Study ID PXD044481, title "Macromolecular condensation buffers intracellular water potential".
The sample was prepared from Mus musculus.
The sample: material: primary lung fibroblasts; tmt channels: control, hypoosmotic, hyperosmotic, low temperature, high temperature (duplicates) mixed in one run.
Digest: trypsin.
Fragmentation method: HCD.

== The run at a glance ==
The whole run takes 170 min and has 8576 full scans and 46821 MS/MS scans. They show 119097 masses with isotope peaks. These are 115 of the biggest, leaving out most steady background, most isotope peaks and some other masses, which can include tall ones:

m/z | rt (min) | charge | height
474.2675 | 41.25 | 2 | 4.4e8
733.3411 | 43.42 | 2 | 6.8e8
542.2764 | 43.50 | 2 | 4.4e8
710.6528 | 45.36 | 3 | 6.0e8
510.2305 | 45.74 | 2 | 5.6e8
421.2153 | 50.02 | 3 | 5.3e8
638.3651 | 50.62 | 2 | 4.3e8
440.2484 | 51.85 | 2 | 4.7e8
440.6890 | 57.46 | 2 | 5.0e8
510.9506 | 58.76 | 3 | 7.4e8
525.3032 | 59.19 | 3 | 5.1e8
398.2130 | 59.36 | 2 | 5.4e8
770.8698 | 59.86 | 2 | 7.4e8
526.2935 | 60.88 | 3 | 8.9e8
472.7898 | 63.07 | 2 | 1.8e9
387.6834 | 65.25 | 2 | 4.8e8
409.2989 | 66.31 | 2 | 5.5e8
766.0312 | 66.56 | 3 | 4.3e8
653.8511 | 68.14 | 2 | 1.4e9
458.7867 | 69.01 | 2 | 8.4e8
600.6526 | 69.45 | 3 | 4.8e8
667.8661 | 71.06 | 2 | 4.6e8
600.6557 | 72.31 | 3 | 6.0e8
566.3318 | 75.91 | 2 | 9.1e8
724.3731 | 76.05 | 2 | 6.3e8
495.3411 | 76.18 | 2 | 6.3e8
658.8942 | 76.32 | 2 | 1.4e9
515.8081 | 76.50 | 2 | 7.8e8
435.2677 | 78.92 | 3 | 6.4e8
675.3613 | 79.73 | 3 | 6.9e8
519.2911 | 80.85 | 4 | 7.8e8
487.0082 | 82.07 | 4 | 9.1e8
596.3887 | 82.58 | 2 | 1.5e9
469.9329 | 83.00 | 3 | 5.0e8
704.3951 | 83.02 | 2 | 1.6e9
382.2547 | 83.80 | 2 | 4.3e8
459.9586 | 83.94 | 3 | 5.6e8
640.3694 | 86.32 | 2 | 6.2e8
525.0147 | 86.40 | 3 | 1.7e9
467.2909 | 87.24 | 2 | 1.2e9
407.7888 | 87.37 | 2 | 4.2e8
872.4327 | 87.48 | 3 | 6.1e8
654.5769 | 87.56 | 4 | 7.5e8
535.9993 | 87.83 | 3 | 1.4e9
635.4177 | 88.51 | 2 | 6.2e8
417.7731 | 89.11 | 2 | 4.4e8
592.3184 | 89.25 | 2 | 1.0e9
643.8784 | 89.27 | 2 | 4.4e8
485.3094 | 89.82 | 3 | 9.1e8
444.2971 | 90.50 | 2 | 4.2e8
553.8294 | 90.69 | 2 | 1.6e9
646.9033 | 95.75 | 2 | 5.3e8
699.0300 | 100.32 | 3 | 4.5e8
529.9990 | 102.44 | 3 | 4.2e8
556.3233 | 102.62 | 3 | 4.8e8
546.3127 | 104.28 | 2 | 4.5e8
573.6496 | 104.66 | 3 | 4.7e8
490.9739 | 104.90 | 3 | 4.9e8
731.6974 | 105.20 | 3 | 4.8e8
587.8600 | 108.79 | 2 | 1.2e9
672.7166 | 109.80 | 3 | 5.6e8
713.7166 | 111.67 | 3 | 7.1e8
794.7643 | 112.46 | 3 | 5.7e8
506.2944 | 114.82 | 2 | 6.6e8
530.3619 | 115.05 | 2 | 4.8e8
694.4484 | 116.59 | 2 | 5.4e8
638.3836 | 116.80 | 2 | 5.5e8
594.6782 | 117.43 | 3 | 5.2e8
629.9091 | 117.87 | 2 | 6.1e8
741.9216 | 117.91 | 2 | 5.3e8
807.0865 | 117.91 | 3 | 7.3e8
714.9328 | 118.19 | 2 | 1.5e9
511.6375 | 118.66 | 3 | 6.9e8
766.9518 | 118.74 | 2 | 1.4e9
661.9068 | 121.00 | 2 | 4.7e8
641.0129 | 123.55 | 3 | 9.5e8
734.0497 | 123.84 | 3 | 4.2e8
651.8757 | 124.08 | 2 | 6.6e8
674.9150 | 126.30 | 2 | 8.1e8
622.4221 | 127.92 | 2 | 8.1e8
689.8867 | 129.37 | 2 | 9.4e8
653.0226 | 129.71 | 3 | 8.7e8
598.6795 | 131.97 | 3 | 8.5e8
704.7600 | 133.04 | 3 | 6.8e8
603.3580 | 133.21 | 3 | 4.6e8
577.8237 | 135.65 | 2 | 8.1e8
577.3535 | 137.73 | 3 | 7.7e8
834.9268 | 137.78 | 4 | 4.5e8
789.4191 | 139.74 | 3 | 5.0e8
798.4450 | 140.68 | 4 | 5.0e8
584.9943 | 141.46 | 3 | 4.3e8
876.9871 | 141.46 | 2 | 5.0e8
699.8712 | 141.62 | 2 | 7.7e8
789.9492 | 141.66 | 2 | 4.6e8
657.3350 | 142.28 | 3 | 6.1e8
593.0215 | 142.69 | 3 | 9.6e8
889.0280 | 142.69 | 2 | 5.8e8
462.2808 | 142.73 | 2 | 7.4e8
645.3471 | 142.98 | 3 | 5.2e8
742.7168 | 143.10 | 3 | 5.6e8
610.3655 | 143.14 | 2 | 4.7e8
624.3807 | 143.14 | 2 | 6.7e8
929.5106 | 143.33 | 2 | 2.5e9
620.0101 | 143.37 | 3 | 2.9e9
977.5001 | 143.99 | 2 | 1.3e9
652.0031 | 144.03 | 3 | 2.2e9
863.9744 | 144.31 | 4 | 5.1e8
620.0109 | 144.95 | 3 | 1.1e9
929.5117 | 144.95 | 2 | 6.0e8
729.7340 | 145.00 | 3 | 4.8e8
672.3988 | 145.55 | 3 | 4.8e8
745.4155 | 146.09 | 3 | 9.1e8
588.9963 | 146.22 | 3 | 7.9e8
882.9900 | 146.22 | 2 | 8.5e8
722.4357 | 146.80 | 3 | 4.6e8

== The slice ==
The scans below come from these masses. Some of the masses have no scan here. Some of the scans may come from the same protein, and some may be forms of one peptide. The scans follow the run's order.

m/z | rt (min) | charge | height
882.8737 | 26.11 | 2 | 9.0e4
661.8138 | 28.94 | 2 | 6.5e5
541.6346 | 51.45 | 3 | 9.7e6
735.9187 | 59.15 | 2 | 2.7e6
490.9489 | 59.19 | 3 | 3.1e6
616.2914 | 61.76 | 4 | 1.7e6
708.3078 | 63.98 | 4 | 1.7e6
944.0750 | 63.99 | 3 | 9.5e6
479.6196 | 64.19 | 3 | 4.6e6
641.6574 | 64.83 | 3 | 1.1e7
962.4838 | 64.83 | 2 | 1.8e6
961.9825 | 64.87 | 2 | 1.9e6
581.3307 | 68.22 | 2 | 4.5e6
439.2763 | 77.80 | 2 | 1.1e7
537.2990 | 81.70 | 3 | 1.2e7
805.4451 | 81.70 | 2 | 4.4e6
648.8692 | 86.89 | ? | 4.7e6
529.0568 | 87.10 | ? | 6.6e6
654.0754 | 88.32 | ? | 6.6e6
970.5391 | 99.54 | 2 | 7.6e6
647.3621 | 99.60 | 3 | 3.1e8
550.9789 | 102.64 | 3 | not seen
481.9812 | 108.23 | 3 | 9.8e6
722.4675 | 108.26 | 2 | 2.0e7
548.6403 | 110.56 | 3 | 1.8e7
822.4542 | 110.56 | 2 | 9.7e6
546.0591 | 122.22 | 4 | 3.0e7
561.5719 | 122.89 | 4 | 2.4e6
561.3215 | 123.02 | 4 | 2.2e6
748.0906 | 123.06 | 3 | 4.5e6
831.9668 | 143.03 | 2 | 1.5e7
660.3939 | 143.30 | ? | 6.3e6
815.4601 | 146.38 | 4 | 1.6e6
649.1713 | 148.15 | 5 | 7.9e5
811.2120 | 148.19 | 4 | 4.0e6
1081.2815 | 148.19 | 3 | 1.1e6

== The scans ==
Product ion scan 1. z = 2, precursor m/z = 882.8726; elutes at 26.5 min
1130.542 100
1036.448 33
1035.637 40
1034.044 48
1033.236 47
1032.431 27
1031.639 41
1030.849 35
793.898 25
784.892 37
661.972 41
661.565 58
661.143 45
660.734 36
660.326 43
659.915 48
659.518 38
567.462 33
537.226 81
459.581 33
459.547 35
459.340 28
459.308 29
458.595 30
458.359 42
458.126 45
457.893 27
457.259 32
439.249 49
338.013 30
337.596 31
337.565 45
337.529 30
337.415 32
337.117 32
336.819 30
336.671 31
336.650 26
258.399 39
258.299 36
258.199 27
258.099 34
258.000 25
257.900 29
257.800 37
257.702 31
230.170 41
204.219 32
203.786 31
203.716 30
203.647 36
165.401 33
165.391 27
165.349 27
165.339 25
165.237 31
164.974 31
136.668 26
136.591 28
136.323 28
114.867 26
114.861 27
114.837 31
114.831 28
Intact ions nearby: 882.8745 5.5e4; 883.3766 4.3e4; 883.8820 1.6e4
Best match: unknown

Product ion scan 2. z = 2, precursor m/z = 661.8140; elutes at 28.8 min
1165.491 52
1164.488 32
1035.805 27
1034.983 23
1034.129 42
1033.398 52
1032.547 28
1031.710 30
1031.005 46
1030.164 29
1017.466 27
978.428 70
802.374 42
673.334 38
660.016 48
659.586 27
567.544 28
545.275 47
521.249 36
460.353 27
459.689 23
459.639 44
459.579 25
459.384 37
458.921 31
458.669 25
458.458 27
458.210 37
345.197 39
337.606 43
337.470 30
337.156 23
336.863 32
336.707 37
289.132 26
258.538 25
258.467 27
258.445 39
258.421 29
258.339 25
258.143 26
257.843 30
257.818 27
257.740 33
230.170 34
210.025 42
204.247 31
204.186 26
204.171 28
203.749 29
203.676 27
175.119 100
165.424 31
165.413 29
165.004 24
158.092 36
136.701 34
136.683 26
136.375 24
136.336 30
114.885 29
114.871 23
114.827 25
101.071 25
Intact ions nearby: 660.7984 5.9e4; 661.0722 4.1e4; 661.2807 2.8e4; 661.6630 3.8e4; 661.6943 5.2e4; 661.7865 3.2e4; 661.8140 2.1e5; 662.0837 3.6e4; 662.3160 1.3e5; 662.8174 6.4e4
Best match: [TMT6plex]-DAEQESQMR 99%
Fragment annotation: 175.119 [y1], 521.249 [y4], 978.428 [y8], 345.197 [b1], 545.275 [b3], 673.334 [b4], 802.374 [b5], 1017.466 [b7], 158.092 [y1-NH3], 289.132 [y2-NH3], 101.071 [immonium Q], 230.170 [intact tag]

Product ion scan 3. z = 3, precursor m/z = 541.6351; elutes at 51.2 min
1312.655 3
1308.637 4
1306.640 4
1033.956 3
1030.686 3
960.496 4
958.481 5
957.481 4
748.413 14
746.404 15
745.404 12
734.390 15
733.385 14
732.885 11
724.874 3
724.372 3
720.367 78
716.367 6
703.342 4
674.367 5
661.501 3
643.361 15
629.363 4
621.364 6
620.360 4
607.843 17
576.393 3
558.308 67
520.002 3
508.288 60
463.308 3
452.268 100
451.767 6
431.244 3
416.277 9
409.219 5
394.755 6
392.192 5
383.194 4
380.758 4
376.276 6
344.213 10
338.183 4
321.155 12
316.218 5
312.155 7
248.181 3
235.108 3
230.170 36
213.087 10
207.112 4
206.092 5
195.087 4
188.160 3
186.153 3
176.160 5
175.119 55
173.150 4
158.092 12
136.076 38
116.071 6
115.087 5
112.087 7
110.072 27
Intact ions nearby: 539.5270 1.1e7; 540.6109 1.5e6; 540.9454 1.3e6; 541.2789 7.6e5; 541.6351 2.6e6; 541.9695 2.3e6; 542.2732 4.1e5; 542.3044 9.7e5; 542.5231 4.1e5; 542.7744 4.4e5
Best match: [TMT6plex]-NSK[TMT6plex]DPDVAYR 99%
Fragment annotation: 175.119 [y1], 338.183 [y2], 409.219 [y3], 508.288 [y4], 720.367 [y6], 344.213 [b1], 431.244 [b2], 394.755 [b3^2], 452.268 [b4^2], 558.308 [b6^2], 607.843 [b7^2], 643.361 [b8^2], 158.092 [y1-NH3], 321.155 [y2-NH3], 392.192 [y3-NH3], 703.342 [y6-NH3], 316.218 [a1], 207.112 [AY-CO internal], 213.087 [DP internal], 235.108 [AY internal], 312.155 [PDV internal], 383.194 [PDVA internal], 112.087 [immonium R-NH3], 136.076 [immonium Y], 230.170 [intact tag]

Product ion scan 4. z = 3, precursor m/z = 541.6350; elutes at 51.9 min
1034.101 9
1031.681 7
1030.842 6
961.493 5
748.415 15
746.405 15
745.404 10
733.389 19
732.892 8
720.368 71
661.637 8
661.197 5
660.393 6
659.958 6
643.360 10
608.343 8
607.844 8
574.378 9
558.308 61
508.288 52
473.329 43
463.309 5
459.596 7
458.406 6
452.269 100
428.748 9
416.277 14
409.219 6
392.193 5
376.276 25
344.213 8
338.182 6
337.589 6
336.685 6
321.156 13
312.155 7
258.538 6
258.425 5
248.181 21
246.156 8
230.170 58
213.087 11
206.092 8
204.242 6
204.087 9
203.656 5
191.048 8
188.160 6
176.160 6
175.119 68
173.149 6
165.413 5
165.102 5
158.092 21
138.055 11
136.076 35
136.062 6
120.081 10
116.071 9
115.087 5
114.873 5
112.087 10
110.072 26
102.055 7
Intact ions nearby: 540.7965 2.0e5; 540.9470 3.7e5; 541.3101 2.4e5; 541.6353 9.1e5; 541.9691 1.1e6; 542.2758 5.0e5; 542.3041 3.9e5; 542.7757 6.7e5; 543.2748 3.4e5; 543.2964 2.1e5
Same precursor as scan 3. The peaks in common include that scan's b6^2, b7^2, b8^2, y1, y2, y3, y4 and y6.
Best match: [TMT6plex]-NSK[TMT6plex]DPDVAYR 99%
Fragment annotation: 175.119 [y1], 338.182 [y2], 409.219 [y3], 508.288 [y4], 720.368 [y6], 344.213 [b1], 452.269 [b4^2], 558.308 [b6^2], 607.844 [b7^2], 643.360 [b8^2], 158.092 [y1-NH3], 321.156 [y2-NH3], 392.193 [y3-NH3], 213.087 [DP internal], 312.155 [PDV internal], 112.087 [immonium R-NH3], 136.076 [immonium Y], 230.170 [intact tag], 608.343 [b7^2 isotope]

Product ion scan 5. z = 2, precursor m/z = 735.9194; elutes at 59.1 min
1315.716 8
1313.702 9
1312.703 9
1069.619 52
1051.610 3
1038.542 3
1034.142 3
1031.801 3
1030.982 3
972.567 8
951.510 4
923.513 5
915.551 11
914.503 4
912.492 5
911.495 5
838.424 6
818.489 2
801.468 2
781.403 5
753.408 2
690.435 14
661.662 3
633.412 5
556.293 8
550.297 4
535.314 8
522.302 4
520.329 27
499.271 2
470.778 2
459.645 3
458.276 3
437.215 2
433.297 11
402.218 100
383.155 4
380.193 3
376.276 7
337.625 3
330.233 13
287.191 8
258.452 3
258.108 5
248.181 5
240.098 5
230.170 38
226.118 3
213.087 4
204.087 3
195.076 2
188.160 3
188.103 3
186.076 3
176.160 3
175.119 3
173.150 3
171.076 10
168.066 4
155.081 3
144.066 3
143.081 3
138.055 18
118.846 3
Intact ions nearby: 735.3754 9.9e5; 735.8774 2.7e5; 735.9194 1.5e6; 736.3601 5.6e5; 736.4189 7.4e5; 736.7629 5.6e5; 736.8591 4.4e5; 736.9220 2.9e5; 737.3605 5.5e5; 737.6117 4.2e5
Best match: [TMT6plex]-GDPGPQGISGK[TMT6plex] 99%
Fragment annotation: 376.276 [y1], 433.297 [y2], 520.329 [y3], 633.412 [y4], 690.435 [y5], 818.489 [y6], 915.551 [y7], 458.276 [y7^2], 972.567 [y8], 1069.619 [y9], 535.314 [y9^2], 287.191 [b1], 402.218 [b2], 499.271 [b3], 556.293 [b4], 781.403 [b6], 838.424 [b7], 951.510 [b8], 1038.542 [b9], 801.468 [y6-NH3], 1051.610 [y9-H2O], 753.408 [a6], 923.513 [a8], 155.081 [PG internal], 213.087 [DP internal], 226.118 [PQ internal], 380.193 [PGPQ internal], 437.215 [PGPQG internal], 550.297 [PGPQGI internal], 230.170 [intact tag]

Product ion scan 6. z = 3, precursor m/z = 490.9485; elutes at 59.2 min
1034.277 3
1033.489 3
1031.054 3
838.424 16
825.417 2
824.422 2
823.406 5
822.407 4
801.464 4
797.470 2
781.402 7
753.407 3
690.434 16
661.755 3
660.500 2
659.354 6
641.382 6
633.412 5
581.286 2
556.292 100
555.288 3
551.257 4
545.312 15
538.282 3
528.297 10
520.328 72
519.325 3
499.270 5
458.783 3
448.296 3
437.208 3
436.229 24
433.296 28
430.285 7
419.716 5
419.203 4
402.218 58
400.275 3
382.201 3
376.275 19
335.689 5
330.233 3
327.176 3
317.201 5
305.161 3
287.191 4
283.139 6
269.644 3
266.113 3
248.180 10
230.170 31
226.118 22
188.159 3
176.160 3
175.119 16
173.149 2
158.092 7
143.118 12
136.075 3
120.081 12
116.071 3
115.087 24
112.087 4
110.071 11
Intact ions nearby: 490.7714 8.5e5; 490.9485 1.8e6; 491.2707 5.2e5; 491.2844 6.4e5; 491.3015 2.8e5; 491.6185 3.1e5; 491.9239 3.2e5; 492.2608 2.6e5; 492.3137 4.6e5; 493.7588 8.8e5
Same neutral mass as scan 5, in a different charge state and at about the same time. Recurring here: scan 5's b4, b6, b7, y1, y2, y3, y4 and y5.
Best match: [TMT6plex]-GDPGPQGISGK[TMT6plex] 99%
Fragment annotation: 376.275 [y1], 433.296 [y2], 520.328 [y3], 633.412 [y4], 690.434 [y5], 287.191 [b1], 402.218 [b2], 499.270 [b3], 556.292 [b4], 781.402 [b6], 838.424 [b7], 801.464 [y6-NH3], 538.282 [b4-H2O], 528.297 [a4], 753.407 [a6], 226.118 [PQ internal], 283.139 [GPQ internal], 230.170 [intact tag]

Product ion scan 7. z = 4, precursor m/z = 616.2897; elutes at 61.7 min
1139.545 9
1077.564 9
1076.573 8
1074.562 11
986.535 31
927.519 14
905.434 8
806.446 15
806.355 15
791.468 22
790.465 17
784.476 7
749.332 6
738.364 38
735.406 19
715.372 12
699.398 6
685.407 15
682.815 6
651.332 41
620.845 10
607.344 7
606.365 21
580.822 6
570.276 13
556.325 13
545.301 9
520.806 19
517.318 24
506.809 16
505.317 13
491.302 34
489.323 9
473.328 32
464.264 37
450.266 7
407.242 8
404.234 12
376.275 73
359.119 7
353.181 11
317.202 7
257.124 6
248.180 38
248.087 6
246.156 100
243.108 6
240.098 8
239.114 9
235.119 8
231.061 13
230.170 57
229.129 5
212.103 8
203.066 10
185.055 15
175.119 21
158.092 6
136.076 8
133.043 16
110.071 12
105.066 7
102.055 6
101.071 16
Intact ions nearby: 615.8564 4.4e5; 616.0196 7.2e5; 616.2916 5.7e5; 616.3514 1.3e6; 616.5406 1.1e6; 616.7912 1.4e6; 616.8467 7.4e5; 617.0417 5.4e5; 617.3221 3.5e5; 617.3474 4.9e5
Best match: [TMT6plex]-DDQNPHSSNIC[Carbamidomethyl]NISC[Carbamidomethyl]DK[TMT6plex] 90%
Fragment annotation: 376.275 [y1], 491.302 [y2], 246.156 [y2^2], 651.332 [y3], 738.364 [y4], 749.332 [b11^2], 806.355 [b12^2], 570.276 [b3-H2O], 317.202 [a1], 101.071 [immonium Q], 110.071 [immonium H], 133.043 [immonium C(cam)], 230.170 [intact tag]
Another precursor seems to contribute: [TMT6plex]-SSLPAVSDAR, 2+, precursor 616.35. Ions: 175.119 [y1], 404.234 [b2], 517.318 [b3], 685.407 [b5], 715.372 [y7], 784.476 [b6], 986.535 [b8]

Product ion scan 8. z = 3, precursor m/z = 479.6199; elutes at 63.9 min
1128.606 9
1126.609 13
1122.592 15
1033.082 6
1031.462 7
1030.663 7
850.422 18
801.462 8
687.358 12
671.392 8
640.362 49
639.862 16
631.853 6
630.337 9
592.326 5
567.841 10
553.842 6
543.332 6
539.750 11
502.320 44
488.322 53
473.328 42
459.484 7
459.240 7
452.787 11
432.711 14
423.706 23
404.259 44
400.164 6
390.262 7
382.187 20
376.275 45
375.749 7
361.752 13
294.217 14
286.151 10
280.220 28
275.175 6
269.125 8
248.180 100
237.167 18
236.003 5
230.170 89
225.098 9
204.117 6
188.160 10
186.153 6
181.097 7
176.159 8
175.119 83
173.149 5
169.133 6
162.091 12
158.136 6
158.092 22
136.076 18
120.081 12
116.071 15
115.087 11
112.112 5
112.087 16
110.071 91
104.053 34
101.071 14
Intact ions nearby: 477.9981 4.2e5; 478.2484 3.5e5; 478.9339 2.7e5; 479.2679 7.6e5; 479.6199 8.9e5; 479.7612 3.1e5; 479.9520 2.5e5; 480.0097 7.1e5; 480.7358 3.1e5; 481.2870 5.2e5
Best match: [TMT6plex]-K[TMT6plex]YGPVMQR 99%
Fragment annotation: 175.119 [y1], 630.337 [y5], 687.358 [y6], 850.422 [y7], 294.217 [b1^2], 375.749 [b2^2], 404.259 [b3^2], 452.787 [b4^2], 502.320 [b5^2], 567.841 [b6^2], 158.092 [y1-NH3], 286.151 [y2-NH3], 101.071 [immonium Q], 104.053 [immonium M], 112.087 [immonium R-NH3], 136.076 [immonium Y], 230.170 [intact tag]

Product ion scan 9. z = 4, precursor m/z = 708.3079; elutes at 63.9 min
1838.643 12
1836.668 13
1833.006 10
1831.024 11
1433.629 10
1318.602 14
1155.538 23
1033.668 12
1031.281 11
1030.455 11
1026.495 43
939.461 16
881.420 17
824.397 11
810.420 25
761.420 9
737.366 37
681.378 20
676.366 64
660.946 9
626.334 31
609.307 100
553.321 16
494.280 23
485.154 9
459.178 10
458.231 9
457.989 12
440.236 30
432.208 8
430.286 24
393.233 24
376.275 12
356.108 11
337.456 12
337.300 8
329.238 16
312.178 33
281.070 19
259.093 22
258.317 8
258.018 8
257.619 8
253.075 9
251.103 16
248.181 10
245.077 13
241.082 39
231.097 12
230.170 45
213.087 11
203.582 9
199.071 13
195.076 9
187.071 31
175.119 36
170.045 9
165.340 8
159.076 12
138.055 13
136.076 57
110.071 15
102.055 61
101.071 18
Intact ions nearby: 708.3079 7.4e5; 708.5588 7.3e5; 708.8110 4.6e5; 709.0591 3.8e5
Best match: [TMT6plex]-YTDQSGEEEEDYESEEQLQHR 99%
Fragment annotation: 175.119 [y1], 312.178 [y2], 440.236 [y3], 553.321 [y4], 681.378 [y5], 810.420 [y6], 939.461 [y7], 1026.495 [y8], 1155.538 [y9], 1318.602 [y10], 1433.629 [y11], 393.233 [b1], 494.280 [b2], 609.307 [b3], 737.366 [b4], 824.397 [b5], 881.420 [b6], 159.076 [GE-CO internal], 187.071 [GE internal], 231.097 [EE-CO internal], 241.082 [EE-H2O internal], 245.077 [ED internal], 259.093 [EE internal], 101.071 [immonium Q], 102.055 [immonium E], 110.071 [immonium H], 136.076 [immonium Y], 230.170 [intact tag]

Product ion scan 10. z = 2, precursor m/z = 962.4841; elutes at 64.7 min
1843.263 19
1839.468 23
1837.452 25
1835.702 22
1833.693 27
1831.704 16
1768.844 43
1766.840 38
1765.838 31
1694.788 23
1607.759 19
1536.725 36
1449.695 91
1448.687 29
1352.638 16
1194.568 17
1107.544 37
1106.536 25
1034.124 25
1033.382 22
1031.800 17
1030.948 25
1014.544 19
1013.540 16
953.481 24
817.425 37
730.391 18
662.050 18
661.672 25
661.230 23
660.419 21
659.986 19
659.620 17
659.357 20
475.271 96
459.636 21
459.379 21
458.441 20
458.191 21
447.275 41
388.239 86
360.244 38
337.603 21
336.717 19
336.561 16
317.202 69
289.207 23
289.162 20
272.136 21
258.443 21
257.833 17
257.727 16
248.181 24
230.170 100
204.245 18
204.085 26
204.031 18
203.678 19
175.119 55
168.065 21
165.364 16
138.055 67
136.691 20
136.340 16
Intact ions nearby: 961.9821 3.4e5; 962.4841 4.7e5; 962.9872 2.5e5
Best match: [TMT6plex]-SASPSASPVVC[Carbamidomethyl]YQANR with an M+1 precursor 99%
Fragment annotation: 175.119 [y1], 289.162 [y2], 1106.536 [y9], 1448.687 [y13], 317.202 [b1], 388.239 [b2], 475.271 [b3], 659.357 [b5], 730.391 [b6], 817.425 [b7], 1013.540 [b9], 272.136 [y2-NH3], 289.207 [a1], 360.244 [a2], 447.275 [a3], 230.170 [intact tag], 1014.544 [b9 isotope], 1107.544 [y9 isotope], 1449.695 [y13 isotope]

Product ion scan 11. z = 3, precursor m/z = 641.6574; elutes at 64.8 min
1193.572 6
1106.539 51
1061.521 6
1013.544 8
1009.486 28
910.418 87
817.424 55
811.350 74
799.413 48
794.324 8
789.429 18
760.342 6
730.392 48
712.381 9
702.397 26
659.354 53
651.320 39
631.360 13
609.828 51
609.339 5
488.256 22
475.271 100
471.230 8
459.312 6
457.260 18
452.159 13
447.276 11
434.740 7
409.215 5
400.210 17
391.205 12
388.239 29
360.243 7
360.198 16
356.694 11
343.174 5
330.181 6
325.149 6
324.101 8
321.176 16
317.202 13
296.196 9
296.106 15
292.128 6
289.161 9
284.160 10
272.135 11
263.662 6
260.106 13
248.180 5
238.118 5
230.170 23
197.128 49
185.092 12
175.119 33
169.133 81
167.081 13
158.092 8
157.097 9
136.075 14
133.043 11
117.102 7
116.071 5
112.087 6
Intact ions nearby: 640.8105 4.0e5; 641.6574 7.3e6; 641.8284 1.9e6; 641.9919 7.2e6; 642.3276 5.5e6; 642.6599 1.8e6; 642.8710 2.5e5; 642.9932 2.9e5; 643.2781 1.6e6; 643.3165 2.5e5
Best match: [TMT6plex]-SASPSASPVVC[Carbamidomethyl]YQANR 99%
Fragment annotation: 175.119 [y1], 289.161 [y2], 360.198 [y3], 488.256 [y4], 651.320 [y5], 811.350 [y6], 910.418 [y7], 1009.486 [y8], 1106.539 [y9], 1193.572 [y10], 317.202 [b1], 388.239 [b2], 475.271 [b3], 659.354 [b5], 730.392 [b6], 817.424 [b7], 1013.544 [b9], 158.092 [y1-NH3], 272.135 [y2-NH3], 343.174 [y3-NH3], 471.230 [y4-NH3], 794.324 [y6-NH3], 457.260 [b3-H2O], 712.381 [b6-H2O], 799.413 [b7-H2O], 360.243 [a2], 447.276 [a3], 631.360 [a5], 702.397 [a6], 789.429 [a7], 157.097 [SP-CO internal], 167.081 [SP-H2O internal], 169.133 [PV-CO internal], 185.092 [SP internal], 197.128 [PV internal], 260.106 [VC[Carbamidomethyl] internal], 284.160 [SPV internal], 292.128 [YQ internal], 296.106 [C[Carbamidomethyl]Y-CO internal], 296.196 [PVV internal], 324.101 [C[Carbamidomethyl]Y internal], 452.159 [C[Carbamidomethyl]YQ internal], 112.087 [immonium R-NH3], 133.043 [immonium C(cam)], 136.075 [immonium Y], 230.170 [intact tag]

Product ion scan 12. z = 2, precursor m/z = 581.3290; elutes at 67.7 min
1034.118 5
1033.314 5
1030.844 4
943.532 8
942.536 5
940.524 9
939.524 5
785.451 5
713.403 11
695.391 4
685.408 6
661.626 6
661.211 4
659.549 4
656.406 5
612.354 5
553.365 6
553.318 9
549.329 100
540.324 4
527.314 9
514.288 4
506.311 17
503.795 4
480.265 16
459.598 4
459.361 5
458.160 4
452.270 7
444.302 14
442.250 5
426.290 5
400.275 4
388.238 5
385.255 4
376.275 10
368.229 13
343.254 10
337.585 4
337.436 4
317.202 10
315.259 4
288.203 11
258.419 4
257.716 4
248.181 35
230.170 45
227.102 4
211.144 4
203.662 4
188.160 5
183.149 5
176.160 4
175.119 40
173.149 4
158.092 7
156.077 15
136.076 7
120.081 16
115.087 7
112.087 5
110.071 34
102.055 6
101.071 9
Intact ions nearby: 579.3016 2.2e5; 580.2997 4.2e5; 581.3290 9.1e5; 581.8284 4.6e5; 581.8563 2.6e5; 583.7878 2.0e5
Best match: [TMT6plex]-M[Oxidation]ELGTPLR 90%
Fragment annotation: 175.119 [y1], 288.203 [y2], 385.255 [y3], 656.406 [y6], 785.451 [y7], 158.092 [y1-NH3], 368.229 [y3-NH3], 442.250 [b2-CH4SO], 612.354 [b4-CH4SO], 713.403 [b5-CH4SO], 549.329 [precursor-CH4SO^2], 102.055 [immonium E], 112.087 [immonium R-NH3], 230.170 [intact tag]

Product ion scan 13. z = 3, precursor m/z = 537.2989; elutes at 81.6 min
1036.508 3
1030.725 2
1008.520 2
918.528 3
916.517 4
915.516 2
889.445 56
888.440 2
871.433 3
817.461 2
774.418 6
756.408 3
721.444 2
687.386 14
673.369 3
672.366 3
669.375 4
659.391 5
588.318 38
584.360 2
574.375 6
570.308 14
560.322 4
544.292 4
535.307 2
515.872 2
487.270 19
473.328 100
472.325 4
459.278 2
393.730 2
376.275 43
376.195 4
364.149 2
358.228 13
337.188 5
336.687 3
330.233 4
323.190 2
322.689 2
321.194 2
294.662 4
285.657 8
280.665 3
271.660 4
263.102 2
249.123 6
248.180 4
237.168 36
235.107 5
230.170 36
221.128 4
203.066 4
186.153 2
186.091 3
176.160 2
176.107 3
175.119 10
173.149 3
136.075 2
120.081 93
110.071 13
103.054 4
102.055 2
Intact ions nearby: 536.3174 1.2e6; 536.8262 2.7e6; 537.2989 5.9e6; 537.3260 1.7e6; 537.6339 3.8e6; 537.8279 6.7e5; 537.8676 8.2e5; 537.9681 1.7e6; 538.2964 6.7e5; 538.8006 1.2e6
Best match: [TMT6plex]-QETVSDFTPK[TMT6plex] 99%
Fragment annotation: 376.275 [y1], 473.328 [y2], 237.168 [y2^2], 574.375 [y3], 721.444 [y4], 358.228 [b1], 487.270 [b2], 588.318 [b3], 687.386 [b4], 774.418 [b5], 889.445 [b6], 1036.508 [b7], 570.308 [b3-H2O], 669.375 [b4-H2O], 756.408 [b5-H2O], 871.433 [b6-H2O], 330.233 [a1], 459.278 [a2], 560.322 [a3], 659.391 [a4], 1008.520 [a7], 203.066 [SD internal], 221.128 [FT-CO internal], 235.107 [DF-CO internal], 249.123 [FT internal], 263.102 [DF internal], 364.149 [DFT internal], 102.055 [immonium E], 120.081 [immonium F], 230.170 [intact tag]

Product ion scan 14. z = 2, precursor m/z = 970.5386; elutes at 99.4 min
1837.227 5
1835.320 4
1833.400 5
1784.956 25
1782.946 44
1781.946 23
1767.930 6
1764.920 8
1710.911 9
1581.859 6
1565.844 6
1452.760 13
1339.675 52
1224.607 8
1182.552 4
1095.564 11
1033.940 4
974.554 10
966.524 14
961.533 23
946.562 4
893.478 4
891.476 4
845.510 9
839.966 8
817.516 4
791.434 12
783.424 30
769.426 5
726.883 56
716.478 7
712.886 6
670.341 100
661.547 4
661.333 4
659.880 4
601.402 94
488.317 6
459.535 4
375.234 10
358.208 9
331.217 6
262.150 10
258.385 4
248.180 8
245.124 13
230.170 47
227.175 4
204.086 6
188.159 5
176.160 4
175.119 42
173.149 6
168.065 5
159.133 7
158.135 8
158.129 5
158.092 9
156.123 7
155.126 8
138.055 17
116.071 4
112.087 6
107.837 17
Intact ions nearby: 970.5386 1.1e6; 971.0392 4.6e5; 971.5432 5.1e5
Best match: [TMT6plex]-EK[TMT6plex]EESYDLILSR 99%
Fragment annotation: 175.119 [y1], 262.150 [y2], 375.234 [y3], 488.317 [y4], 601.402 [y5], 966.524 [y8], 1095.564 [y9], 1224.607 [y10], 1581.859 [y11], 791.434 [y11^2], 845.510 [b3], 974.554 [b4], 1339.675 [b7], 670.341 [b7^2], 1452.760 [b8], 726.883 [b8^2], 1565.844 [b9], 783.424 [b9^2], 839.966 [b10^2], 158.092 [y1-NH3], 245.124 [y2-NH3], 358.208 [y3-NH3], 661.333 [b7-H2O^2], 331.217 [a1], 817.516 [a3], 946.562 [a4], 961.533 [precursor-H2O^2], 227.175 [LI internal], 112.087 [immonium R-NH3], 230.170 [intact tag]

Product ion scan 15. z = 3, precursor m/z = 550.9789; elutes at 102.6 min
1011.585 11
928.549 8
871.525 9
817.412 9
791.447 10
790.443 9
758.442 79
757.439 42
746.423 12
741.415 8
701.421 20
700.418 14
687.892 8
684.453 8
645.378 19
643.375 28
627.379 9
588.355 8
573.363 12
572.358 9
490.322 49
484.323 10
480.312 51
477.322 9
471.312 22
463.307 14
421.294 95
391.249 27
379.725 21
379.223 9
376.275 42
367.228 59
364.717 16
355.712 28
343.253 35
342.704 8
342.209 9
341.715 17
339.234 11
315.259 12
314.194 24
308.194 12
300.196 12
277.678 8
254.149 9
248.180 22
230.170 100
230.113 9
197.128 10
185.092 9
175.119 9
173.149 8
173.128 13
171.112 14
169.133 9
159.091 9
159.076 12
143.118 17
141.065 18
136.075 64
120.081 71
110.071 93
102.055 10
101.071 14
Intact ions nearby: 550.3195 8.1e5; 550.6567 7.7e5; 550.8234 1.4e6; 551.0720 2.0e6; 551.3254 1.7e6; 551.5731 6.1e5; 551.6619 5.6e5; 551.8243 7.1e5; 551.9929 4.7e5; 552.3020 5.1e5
Best match: none found

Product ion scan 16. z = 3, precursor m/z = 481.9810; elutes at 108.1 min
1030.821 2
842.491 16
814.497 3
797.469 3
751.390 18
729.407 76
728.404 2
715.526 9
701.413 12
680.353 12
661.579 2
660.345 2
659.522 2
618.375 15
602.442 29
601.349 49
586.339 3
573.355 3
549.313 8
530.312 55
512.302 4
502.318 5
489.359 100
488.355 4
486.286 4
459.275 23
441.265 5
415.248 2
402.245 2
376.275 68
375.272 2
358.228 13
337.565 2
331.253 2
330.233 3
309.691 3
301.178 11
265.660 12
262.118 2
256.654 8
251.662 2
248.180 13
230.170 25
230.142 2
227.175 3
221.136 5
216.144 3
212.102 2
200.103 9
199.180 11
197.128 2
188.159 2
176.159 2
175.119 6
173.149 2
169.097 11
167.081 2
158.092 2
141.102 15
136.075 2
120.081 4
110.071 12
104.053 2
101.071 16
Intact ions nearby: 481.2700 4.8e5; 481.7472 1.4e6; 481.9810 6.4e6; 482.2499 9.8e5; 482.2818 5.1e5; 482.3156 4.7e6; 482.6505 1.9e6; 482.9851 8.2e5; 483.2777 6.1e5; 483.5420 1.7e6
Best match: [TMT6plex]-QTAAQLILK[TMT6plex] 99%
Fragment annotation: 376.275 [y1], 489.359 [y2], 602.442 [y3], 715.526 [y4], 358.228 [b1], 459.275 [b2], 530.312 [b3], 601.349 [b4], 729.407 [b5], 842.491 [b6], 441.265 [b2-H2O], 512.302 [b3-H2O], 330.233 [a1], 502.318 [a3], 573.355 [a4], 701.413 [a5], 814.497 [a6], 199.180 [LI-CO internal], 200.103 [AQ internal], 227.175 [LI internal], 101.071 [immonium Q], 230.170 [intact tag]

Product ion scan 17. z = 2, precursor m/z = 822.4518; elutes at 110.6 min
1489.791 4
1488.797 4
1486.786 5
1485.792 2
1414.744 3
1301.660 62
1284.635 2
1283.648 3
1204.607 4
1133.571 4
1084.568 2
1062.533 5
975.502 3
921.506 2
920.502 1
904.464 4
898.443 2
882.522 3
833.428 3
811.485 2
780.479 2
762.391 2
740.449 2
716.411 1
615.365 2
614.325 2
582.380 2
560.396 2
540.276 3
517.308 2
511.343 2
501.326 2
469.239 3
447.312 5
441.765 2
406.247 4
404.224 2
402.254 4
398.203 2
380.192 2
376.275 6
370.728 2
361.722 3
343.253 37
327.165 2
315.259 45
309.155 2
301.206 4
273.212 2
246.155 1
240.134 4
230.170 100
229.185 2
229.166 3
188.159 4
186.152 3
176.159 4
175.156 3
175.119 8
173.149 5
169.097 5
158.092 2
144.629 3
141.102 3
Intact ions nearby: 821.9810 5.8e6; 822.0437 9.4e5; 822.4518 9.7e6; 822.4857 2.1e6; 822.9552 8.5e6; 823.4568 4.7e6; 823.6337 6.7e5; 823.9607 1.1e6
Best match: [TMT6plex]-IPAASAAAMNLASAR 90%
Fragment annotation: 175.119 [y1], 246.155 [y2], 404.224 [y4], 517.308 [y5], 762.391 [y7], 833.428 [y8], 904.464 [y9], 975.502 [y10], 1062.533 [y11], 1133.571 [y12], 1204.607 [y13], 1301.660 [y14], 343.253 [b1], 511.343 [b3], 582.380 [b4], 740.449 [b6], 811.485 [b7], 882.522 [b8], 158.092 [y1-NH3], 614.325 [y6-NH3], 1283.648 [y14-H2O], 1284.635 [y14-NH3], 315.259 [a1], 141.102 [PA-CO internal], 169.097 [PA internal], 240.134 [PAA internal], 327.165 [PAAS internal], 398.203 [PAASA internal], 469.239 [PAASAA internal], 230.170 [intact tag]
Another precursor seems to contribute: [TMT6plex]-ATVNTFGYIAK[TMT6plex], 2+, precursor 821.98. Ions: 376.275 [y1], 402.254 [b2], 447.312 [y2], 560.396 [y3], 615.365 [b4], 716.411 [b5], 780.479 [y5], 920.502 [b7]

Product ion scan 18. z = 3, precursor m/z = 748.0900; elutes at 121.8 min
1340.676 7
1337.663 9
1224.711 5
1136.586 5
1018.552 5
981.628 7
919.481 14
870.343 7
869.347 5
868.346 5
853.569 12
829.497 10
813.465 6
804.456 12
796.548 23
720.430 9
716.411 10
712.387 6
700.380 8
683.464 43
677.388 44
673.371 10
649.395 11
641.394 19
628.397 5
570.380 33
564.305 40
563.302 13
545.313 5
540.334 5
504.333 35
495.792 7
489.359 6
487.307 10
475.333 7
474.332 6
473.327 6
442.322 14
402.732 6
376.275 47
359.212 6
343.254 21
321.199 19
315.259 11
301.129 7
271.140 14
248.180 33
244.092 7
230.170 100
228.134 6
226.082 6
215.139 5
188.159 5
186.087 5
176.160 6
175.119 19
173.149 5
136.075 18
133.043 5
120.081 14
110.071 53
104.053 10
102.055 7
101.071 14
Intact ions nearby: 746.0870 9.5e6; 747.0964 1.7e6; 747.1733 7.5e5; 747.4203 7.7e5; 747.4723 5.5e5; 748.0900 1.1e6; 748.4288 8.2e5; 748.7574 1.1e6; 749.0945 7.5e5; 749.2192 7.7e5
Best match: [TMT6plex]-IVQLLGQNEVDYHQK[TMT6plex] 99%
Fragment annotation: 376.275 [y1], 504.333 [y2], 641.394 [y3], 321.199 [y3^2], 804.456 [y4], 402.732 [y4^2], 919.481 [y5], 1018.552 [y6], 343.254 [b1], 442.322 [b2], 570.380 [b3], 683.464 [b4], 796.548 [b5], 853.569 [b6], 981.628 [b7], 1224.711 [b9], 487.307 [y2-NH3], 315.259 [a1], 186.087 [GQ internal], 226.082 [NE-H2O internal], 228.134 [VQ internal], 244.092 [NE internal], 301.129 [YH internal], 101.071 [immonium Q], 102.055 [immonium E], 110.071 [immonium H], 136.075 [immonium Y], 230.170 [intact tag]

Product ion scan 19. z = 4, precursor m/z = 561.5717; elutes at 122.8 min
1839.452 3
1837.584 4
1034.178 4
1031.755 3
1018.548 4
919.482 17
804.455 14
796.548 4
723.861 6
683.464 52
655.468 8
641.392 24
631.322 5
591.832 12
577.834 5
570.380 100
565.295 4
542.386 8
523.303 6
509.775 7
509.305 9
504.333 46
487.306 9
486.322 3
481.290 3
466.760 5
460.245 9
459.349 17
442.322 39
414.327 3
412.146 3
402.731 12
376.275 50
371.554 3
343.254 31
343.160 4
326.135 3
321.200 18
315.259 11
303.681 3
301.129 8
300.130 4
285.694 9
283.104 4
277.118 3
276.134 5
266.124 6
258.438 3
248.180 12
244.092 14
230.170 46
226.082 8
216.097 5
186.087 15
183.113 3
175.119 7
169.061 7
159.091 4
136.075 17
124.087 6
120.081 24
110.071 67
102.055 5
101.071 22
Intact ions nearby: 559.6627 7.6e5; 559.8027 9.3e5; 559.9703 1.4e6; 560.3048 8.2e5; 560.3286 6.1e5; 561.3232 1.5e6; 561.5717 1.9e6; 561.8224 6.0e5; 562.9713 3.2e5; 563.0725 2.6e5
Best match: [TMT6plex]-IVQLLGQNEVDYHQK[TMT6plex] with an M+1 precursor 99%
Fragment annotation: 376.275 [y1], 504.333 [y2], 641.392 [y3], 321.200 [y3^2], 804.455 [y4], 402.731 [y4^2], 919.482 [y5], 460.245 [y5^2], 1018.548 [y6], 509.775 [y6^2], 631.322 [y8^2], 723.861 [y10^2], 343.254 [b1], 442.322 [b2], 570.380 [b3], 683.464 [b4], 796.548 [b5], 486.322 [y2-H2O], 487.306 [y2-NH3], 565.295 [y7-H2O^2], 315.259 [a1], 414.327 [a2], 542.386 [a3], 655.468 [a4], 186.087 [GQ internal], 216.097 [NE-CO internal], 226.082 [NE-H2O internal], 244.092 [NE internal], 266.124 [HQ internal], 300.130 [GQN internal], 301.129 [YH internal], 343.160 [NEV internal], 101.071 [immonium Q], 102.055 [immonium E], 110.071 [immonium H], 136.075 [immonium Y], 230.170 [intact tag]

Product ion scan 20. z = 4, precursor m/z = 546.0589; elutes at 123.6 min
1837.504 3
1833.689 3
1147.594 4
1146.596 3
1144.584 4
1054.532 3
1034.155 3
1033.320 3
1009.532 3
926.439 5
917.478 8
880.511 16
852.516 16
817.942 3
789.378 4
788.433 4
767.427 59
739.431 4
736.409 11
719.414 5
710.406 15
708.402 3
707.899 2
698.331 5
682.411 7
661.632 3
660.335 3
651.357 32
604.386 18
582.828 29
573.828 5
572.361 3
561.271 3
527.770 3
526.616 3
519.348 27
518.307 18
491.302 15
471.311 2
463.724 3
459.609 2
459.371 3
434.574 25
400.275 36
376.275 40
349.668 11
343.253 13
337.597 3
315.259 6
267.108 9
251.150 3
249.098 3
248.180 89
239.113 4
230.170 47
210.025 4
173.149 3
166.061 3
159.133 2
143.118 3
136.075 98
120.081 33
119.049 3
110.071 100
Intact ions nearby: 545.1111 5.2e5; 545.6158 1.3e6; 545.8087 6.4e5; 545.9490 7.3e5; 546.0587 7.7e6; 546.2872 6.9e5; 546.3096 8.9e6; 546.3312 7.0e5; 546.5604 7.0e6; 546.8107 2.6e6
Best match: none found

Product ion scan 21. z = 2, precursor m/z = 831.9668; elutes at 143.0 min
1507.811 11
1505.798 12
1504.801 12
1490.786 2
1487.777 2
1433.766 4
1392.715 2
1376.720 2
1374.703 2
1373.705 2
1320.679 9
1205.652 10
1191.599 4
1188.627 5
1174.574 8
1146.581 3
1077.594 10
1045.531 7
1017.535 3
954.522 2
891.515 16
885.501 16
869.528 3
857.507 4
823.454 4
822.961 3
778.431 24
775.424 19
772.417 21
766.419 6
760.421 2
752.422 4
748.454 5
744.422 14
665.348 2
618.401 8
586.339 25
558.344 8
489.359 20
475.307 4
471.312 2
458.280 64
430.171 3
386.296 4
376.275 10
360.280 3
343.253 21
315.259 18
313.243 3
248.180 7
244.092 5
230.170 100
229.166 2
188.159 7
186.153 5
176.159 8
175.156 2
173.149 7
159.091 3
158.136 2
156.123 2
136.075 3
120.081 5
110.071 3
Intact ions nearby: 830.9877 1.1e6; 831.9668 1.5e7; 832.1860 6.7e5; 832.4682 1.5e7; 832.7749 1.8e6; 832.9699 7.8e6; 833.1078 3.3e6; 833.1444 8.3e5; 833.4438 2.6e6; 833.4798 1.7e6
Best match: [TMT6plex]-LDQWLC[Carbamidomethyl]EK[TMT6plex]L 99%
Fragment annotation: 489.359 [y2], 618.401 [y3], 778.431 [y4], 891.515 [y5], 1077.594 [y6], 1205.652 [y7], 1320.679 [y8], 343.253 [b1], 458.280 [b2], 586.339 [b3], 772.417 [b4], 885.501 [b5], 1045.531 [b6], 1174.574 [b7], 766.419 [b8^2], 760.421 [y4-H2O], 1188.627 [y7-NH3], 315.259 [a1], 558.344 [a3], 744.422 [a4], 857.507 [a5], 1017.535 [a6], 1146.581 [a7], 822.961 [precursor-H2O^2], 823.454 [precursor-NH3^2], 244.092 [DQ internal], 430.171 [DQW internal], 159.091 [immonium W], 230.170 [intact tag]

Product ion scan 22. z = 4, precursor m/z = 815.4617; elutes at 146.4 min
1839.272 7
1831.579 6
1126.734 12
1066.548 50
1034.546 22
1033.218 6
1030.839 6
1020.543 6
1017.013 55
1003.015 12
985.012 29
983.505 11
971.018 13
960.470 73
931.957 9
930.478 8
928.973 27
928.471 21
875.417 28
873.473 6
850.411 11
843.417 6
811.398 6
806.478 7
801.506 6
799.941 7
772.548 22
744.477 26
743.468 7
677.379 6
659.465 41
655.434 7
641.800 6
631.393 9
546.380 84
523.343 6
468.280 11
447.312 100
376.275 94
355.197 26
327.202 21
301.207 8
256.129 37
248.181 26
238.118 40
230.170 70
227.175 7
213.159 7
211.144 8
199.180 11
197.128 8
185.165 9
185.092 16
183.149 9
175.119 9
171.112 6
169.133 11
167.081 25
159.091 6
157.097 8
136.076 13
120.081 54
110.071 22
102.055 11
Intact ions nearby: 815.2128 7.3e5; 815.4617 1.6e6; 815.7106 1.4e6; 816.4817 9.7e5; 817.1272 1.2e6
Best match: [TMT6plex]-AFSEADM[Oxidation]ERPLQELGLVPSAVLIVAK[TMT6plex] with an M+1 precursor 95%
Fragment annotation: 376.275 [y1], 447.312 [y2], 546.380 [y3], 659.465 [y4], 772.548 [y5], 1126.734 [y9], 301.207 [b1], 850.411 [b6], 641.800 [b9^2], 875.417 [b13^2], 931.957 [b14^2], 960.470 [b15^2], 1017.013 [b16^2], 1066.548 [b17^2], 157.097 [PS-CO internal], 167.081 [PS-H2O internal], 169.133 [VP-CO internal], 171.112 [LG internal], 183.149 [PL-CO internal], 185.092 [PS internal], 185.165 [LV-CO internal], 197.128 [VP internal], 199.180 [LI-CO internal], 211.144 [PL internal], 213.159 [LV internal], 227.175 [LI internal], 238.118 [PSA-H2O internal], 256.129 [PSA internal], 355.197 [VPSA internal], 468.280 [PSAVL internal], 102.055 [immonium E], 120.081 [immonium F], 230.170 [intact tag]

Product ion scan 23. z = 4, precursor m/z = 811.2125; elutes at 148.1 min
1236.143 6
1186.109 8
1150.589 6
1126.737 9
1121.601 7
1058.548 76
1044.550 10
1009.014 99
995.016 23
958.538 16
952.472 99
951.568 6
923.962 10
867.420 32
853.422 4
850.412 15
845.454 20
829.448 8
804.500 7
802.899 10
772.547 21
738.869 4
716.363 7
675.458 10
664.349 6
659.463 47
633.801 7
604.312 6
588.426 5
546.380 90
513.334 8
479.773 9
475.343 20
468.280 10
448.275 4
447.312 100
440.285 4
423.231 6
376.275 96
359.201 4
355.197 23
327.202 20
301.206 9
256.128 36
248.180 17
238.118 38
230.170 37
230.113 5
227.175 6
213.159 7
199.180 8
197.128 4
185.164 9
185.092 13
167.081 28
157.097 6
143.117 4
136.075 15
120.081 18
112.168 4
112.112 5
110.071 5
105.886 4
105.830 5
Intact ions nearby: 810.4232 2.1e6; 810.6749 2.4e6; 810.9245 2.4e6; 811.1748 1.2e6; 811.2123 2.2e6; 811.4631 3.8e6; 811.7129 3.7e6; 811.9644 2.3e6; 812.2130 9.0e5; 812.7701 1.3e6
Best match: [TMT6plex]-AFSEADMERPLQELGLVPSAVLIVAK[TMT6plex] 99%
Fragment annotation: 376.275 [y1], 447.312 [y2], 546.380 [y3], 659.463 [y4], 772.547 [y5], 1126.737 [y9], 301.206 [b1], 448.275 [b2], 664.349 [b4], 850.412 [b6], 633.801 [b9^2], 738.869 [b11^2], 802.899 [b12^2], 867.420 [b13^2], 923.962 [b14^2], 952.472 [b15^2], 1009.014 [b16^2], 1058.548 [b17^2], 1150.589 [b19^2], 1186.109 [b20^2], 157.097 [PS-CO internal], 167.081 [PS-H2O internal], 185.092 [PS internal], 185.164 [LV-CO internal], 197.128 [VP internal], 199.180 [LI-CO internal], 213.159 [LV internal], 227.175 [LI internal], 238.118 [PSA-H2O internal], 256.128 [PSA internal], 355.197 [VPSA internal], 468.280 [PSAVL internal], 120.081 [immonium F], 230.170 [intact tag]

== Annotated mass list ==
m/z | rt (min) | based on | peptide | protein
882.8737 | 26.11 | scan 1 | unlabelled | -
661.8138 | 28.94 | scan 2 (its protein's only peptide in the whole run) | [TMT6plex]-DAEQESQMR | Get1 (rests on one peptide)
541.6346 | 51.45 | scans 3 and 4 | [TMT6plex]-NSK[TMT6plex]DPDVAYR | Col11a1
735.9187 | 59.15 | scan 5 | [TMT6plex]-GDPGPQGISGK[TMT6plex] | Col11a1
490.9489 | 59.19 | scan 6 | [TMT6plex]-GDPGPQGISGK[TMT6plex] | Col11a1
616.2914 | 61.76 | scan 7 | [TMT6plex]-DDQNPHSSNIC[Carbamidomethyl]NISC[Carbamidomethyl]DK[TMT6plex] | LALBA of Bos taurus, a contaminant
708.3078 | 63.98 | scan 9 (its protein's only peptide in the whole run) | [TMT6plex]-YTDQSGEEEEDYESEEQLQHR | Coq9 (rests on one peptide)
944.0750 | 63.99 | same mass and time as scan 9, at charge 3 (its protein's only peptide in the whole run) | [TMT6plex]-YTDQSGEEEEDYESEEQLQHR | Coq9 (rests on one peptide)
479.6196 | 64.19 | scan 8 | [TMT6plex]-K[TMT6plex]YGPVMQR | Nckap1
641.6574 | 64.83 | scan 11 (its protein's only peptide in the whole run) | [TMT6plex]-SASPSASPVVC[Carbamidomethyl]YQANR | Fstl1 (rests on one peptide)
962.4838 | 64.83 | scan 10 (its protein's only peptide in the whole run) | [TMT6plex]-SASPSASPVVC[Carbamidomethyl]YQANR with an M+1 precursor | Fstl1 (rests on one peptide)
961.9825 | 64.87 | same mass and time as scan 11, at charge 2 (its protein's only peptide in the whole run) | [TMT6plex]-SASPSASPVVC[Carbamidomethyl]YQANR | Fstl1 (rests on one peptide)
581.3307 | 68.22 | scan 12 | [TMT6plex]-M[Oxidation]ELGTPLR | Srrm2
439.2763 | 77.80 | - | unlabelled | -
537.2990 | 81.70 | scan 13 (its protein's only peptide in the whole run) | [TMT6plex]-QETVSDFTPK[TMT6plex] | Prpf40a (rests on one peptide)
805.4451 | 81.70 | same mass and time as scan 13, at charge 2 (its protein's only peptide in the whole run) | [TMT6plex]-QETVSDFTPK[TMT6plex] | Prpf40a (rests on one peptide)
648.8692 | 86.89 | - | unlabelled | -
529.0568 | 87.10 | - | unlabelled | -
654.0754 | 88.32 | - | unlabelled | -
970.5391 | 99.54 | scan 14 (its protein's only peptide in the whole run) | [TMT6plex]-EK[TMT6plex]EESYDLILSR | Gsta4 (rests on one peptide)
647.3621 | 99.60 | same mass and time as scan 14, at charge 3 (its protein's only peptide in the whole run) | [TMT6plex]-EK[TMT6plex]EESYDLILSR | Gsta4 (rests on one peptide)
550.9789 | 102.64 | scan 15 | unlabelled | -
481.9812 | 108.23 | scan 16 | [TMT6plex]-QTAAQLILK[TMT6plex] | Macroh2a1
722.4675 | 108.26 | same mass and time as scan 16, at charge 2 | [TMT6plex]-QTAAQLILK[TMT6plex] | Macroh2a1
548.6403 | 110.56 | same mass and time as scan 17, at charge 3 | [TMT6plex]-IPAASAAAMNLASAR | Srrm2
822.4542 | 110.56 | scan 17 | [TMT6plex]-IPAASAAAMNLASAR | Srrm2
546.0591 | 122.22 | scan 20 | unlabelled | -
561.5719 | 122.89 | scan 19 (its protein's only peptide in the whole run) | [TMT6plex]-IVQLLGQNEVDYHQK[TMT6plex] with an M+1 precursor | Uck2 (rests on one peptide)
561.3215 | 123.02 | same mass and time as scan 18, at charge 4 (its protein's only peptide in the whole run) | [TMT6plex]-IVQLLGQNEVDYHQK[TMT6plex] | Uck2 (rests on one peptide)
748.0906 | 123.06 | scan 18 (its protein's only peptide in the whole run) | [TMT6plex]-IVQLLGQNEVDYHQK[TMT6plex] | Uck2 (rests on one peptide)
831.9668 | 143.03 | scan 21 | [TMT6plex]-LDQWLC[Carbamidomethyl]EK[TMT6plex]L | LALBA of Bos taurus, a contaminant
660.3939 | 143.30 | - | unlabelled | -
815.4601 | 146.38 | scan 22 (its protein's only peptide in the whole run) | [TMT6plex]-AFSEADM[Oxidation]ERPLQELGLVPSAVLIVAK[TMT6plex] with an M+1 precursor | Ubxn1 (rests on one peptide)
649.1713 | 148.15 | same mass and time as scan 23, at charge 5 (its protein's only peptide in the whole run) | [TMT6plex]-AFSEADMERPLQELGLVPSAVLIVAK[TMT6plex] | Ubxn1 (rests on one peptide)
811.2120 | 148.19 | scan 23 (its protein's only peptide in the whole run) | [TMT6plex]-AFSEADMERPLQELGLVPSAVLIVAK[TMT6plex] | Ubxn1 (rests on one peptide)
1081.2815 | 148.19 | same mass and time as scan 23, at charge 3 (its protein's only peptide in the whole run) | [TMT6plex]-AFSEADMERPLQELGLVPSAVLIVAK[TMT6plex] | Ubxn1 (rests on one peptide)

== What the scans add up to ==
- Scans 3, 4, 5 and 6: 2 peptides of Collagen alpha-1(XI) chain (Col11a1, Q61245). These scans cover residues 65-74 and 1007-1017 of its 1804 residues.
- Scans 7 and 21: 2 peptides of Alpha-lactalbumin (LALBA, P00711, Bos taurus), a common contaminant. These scans cover residues 82-98 and 134-142 of its 142 residues.
- Scans 12 and 17: 2 peptides of Serine/arginine repetitive matrix protein 2 (Srrm2, Q8BTI8). These scans cover residues 951-958 and 2184-2198 of its 2703 residues.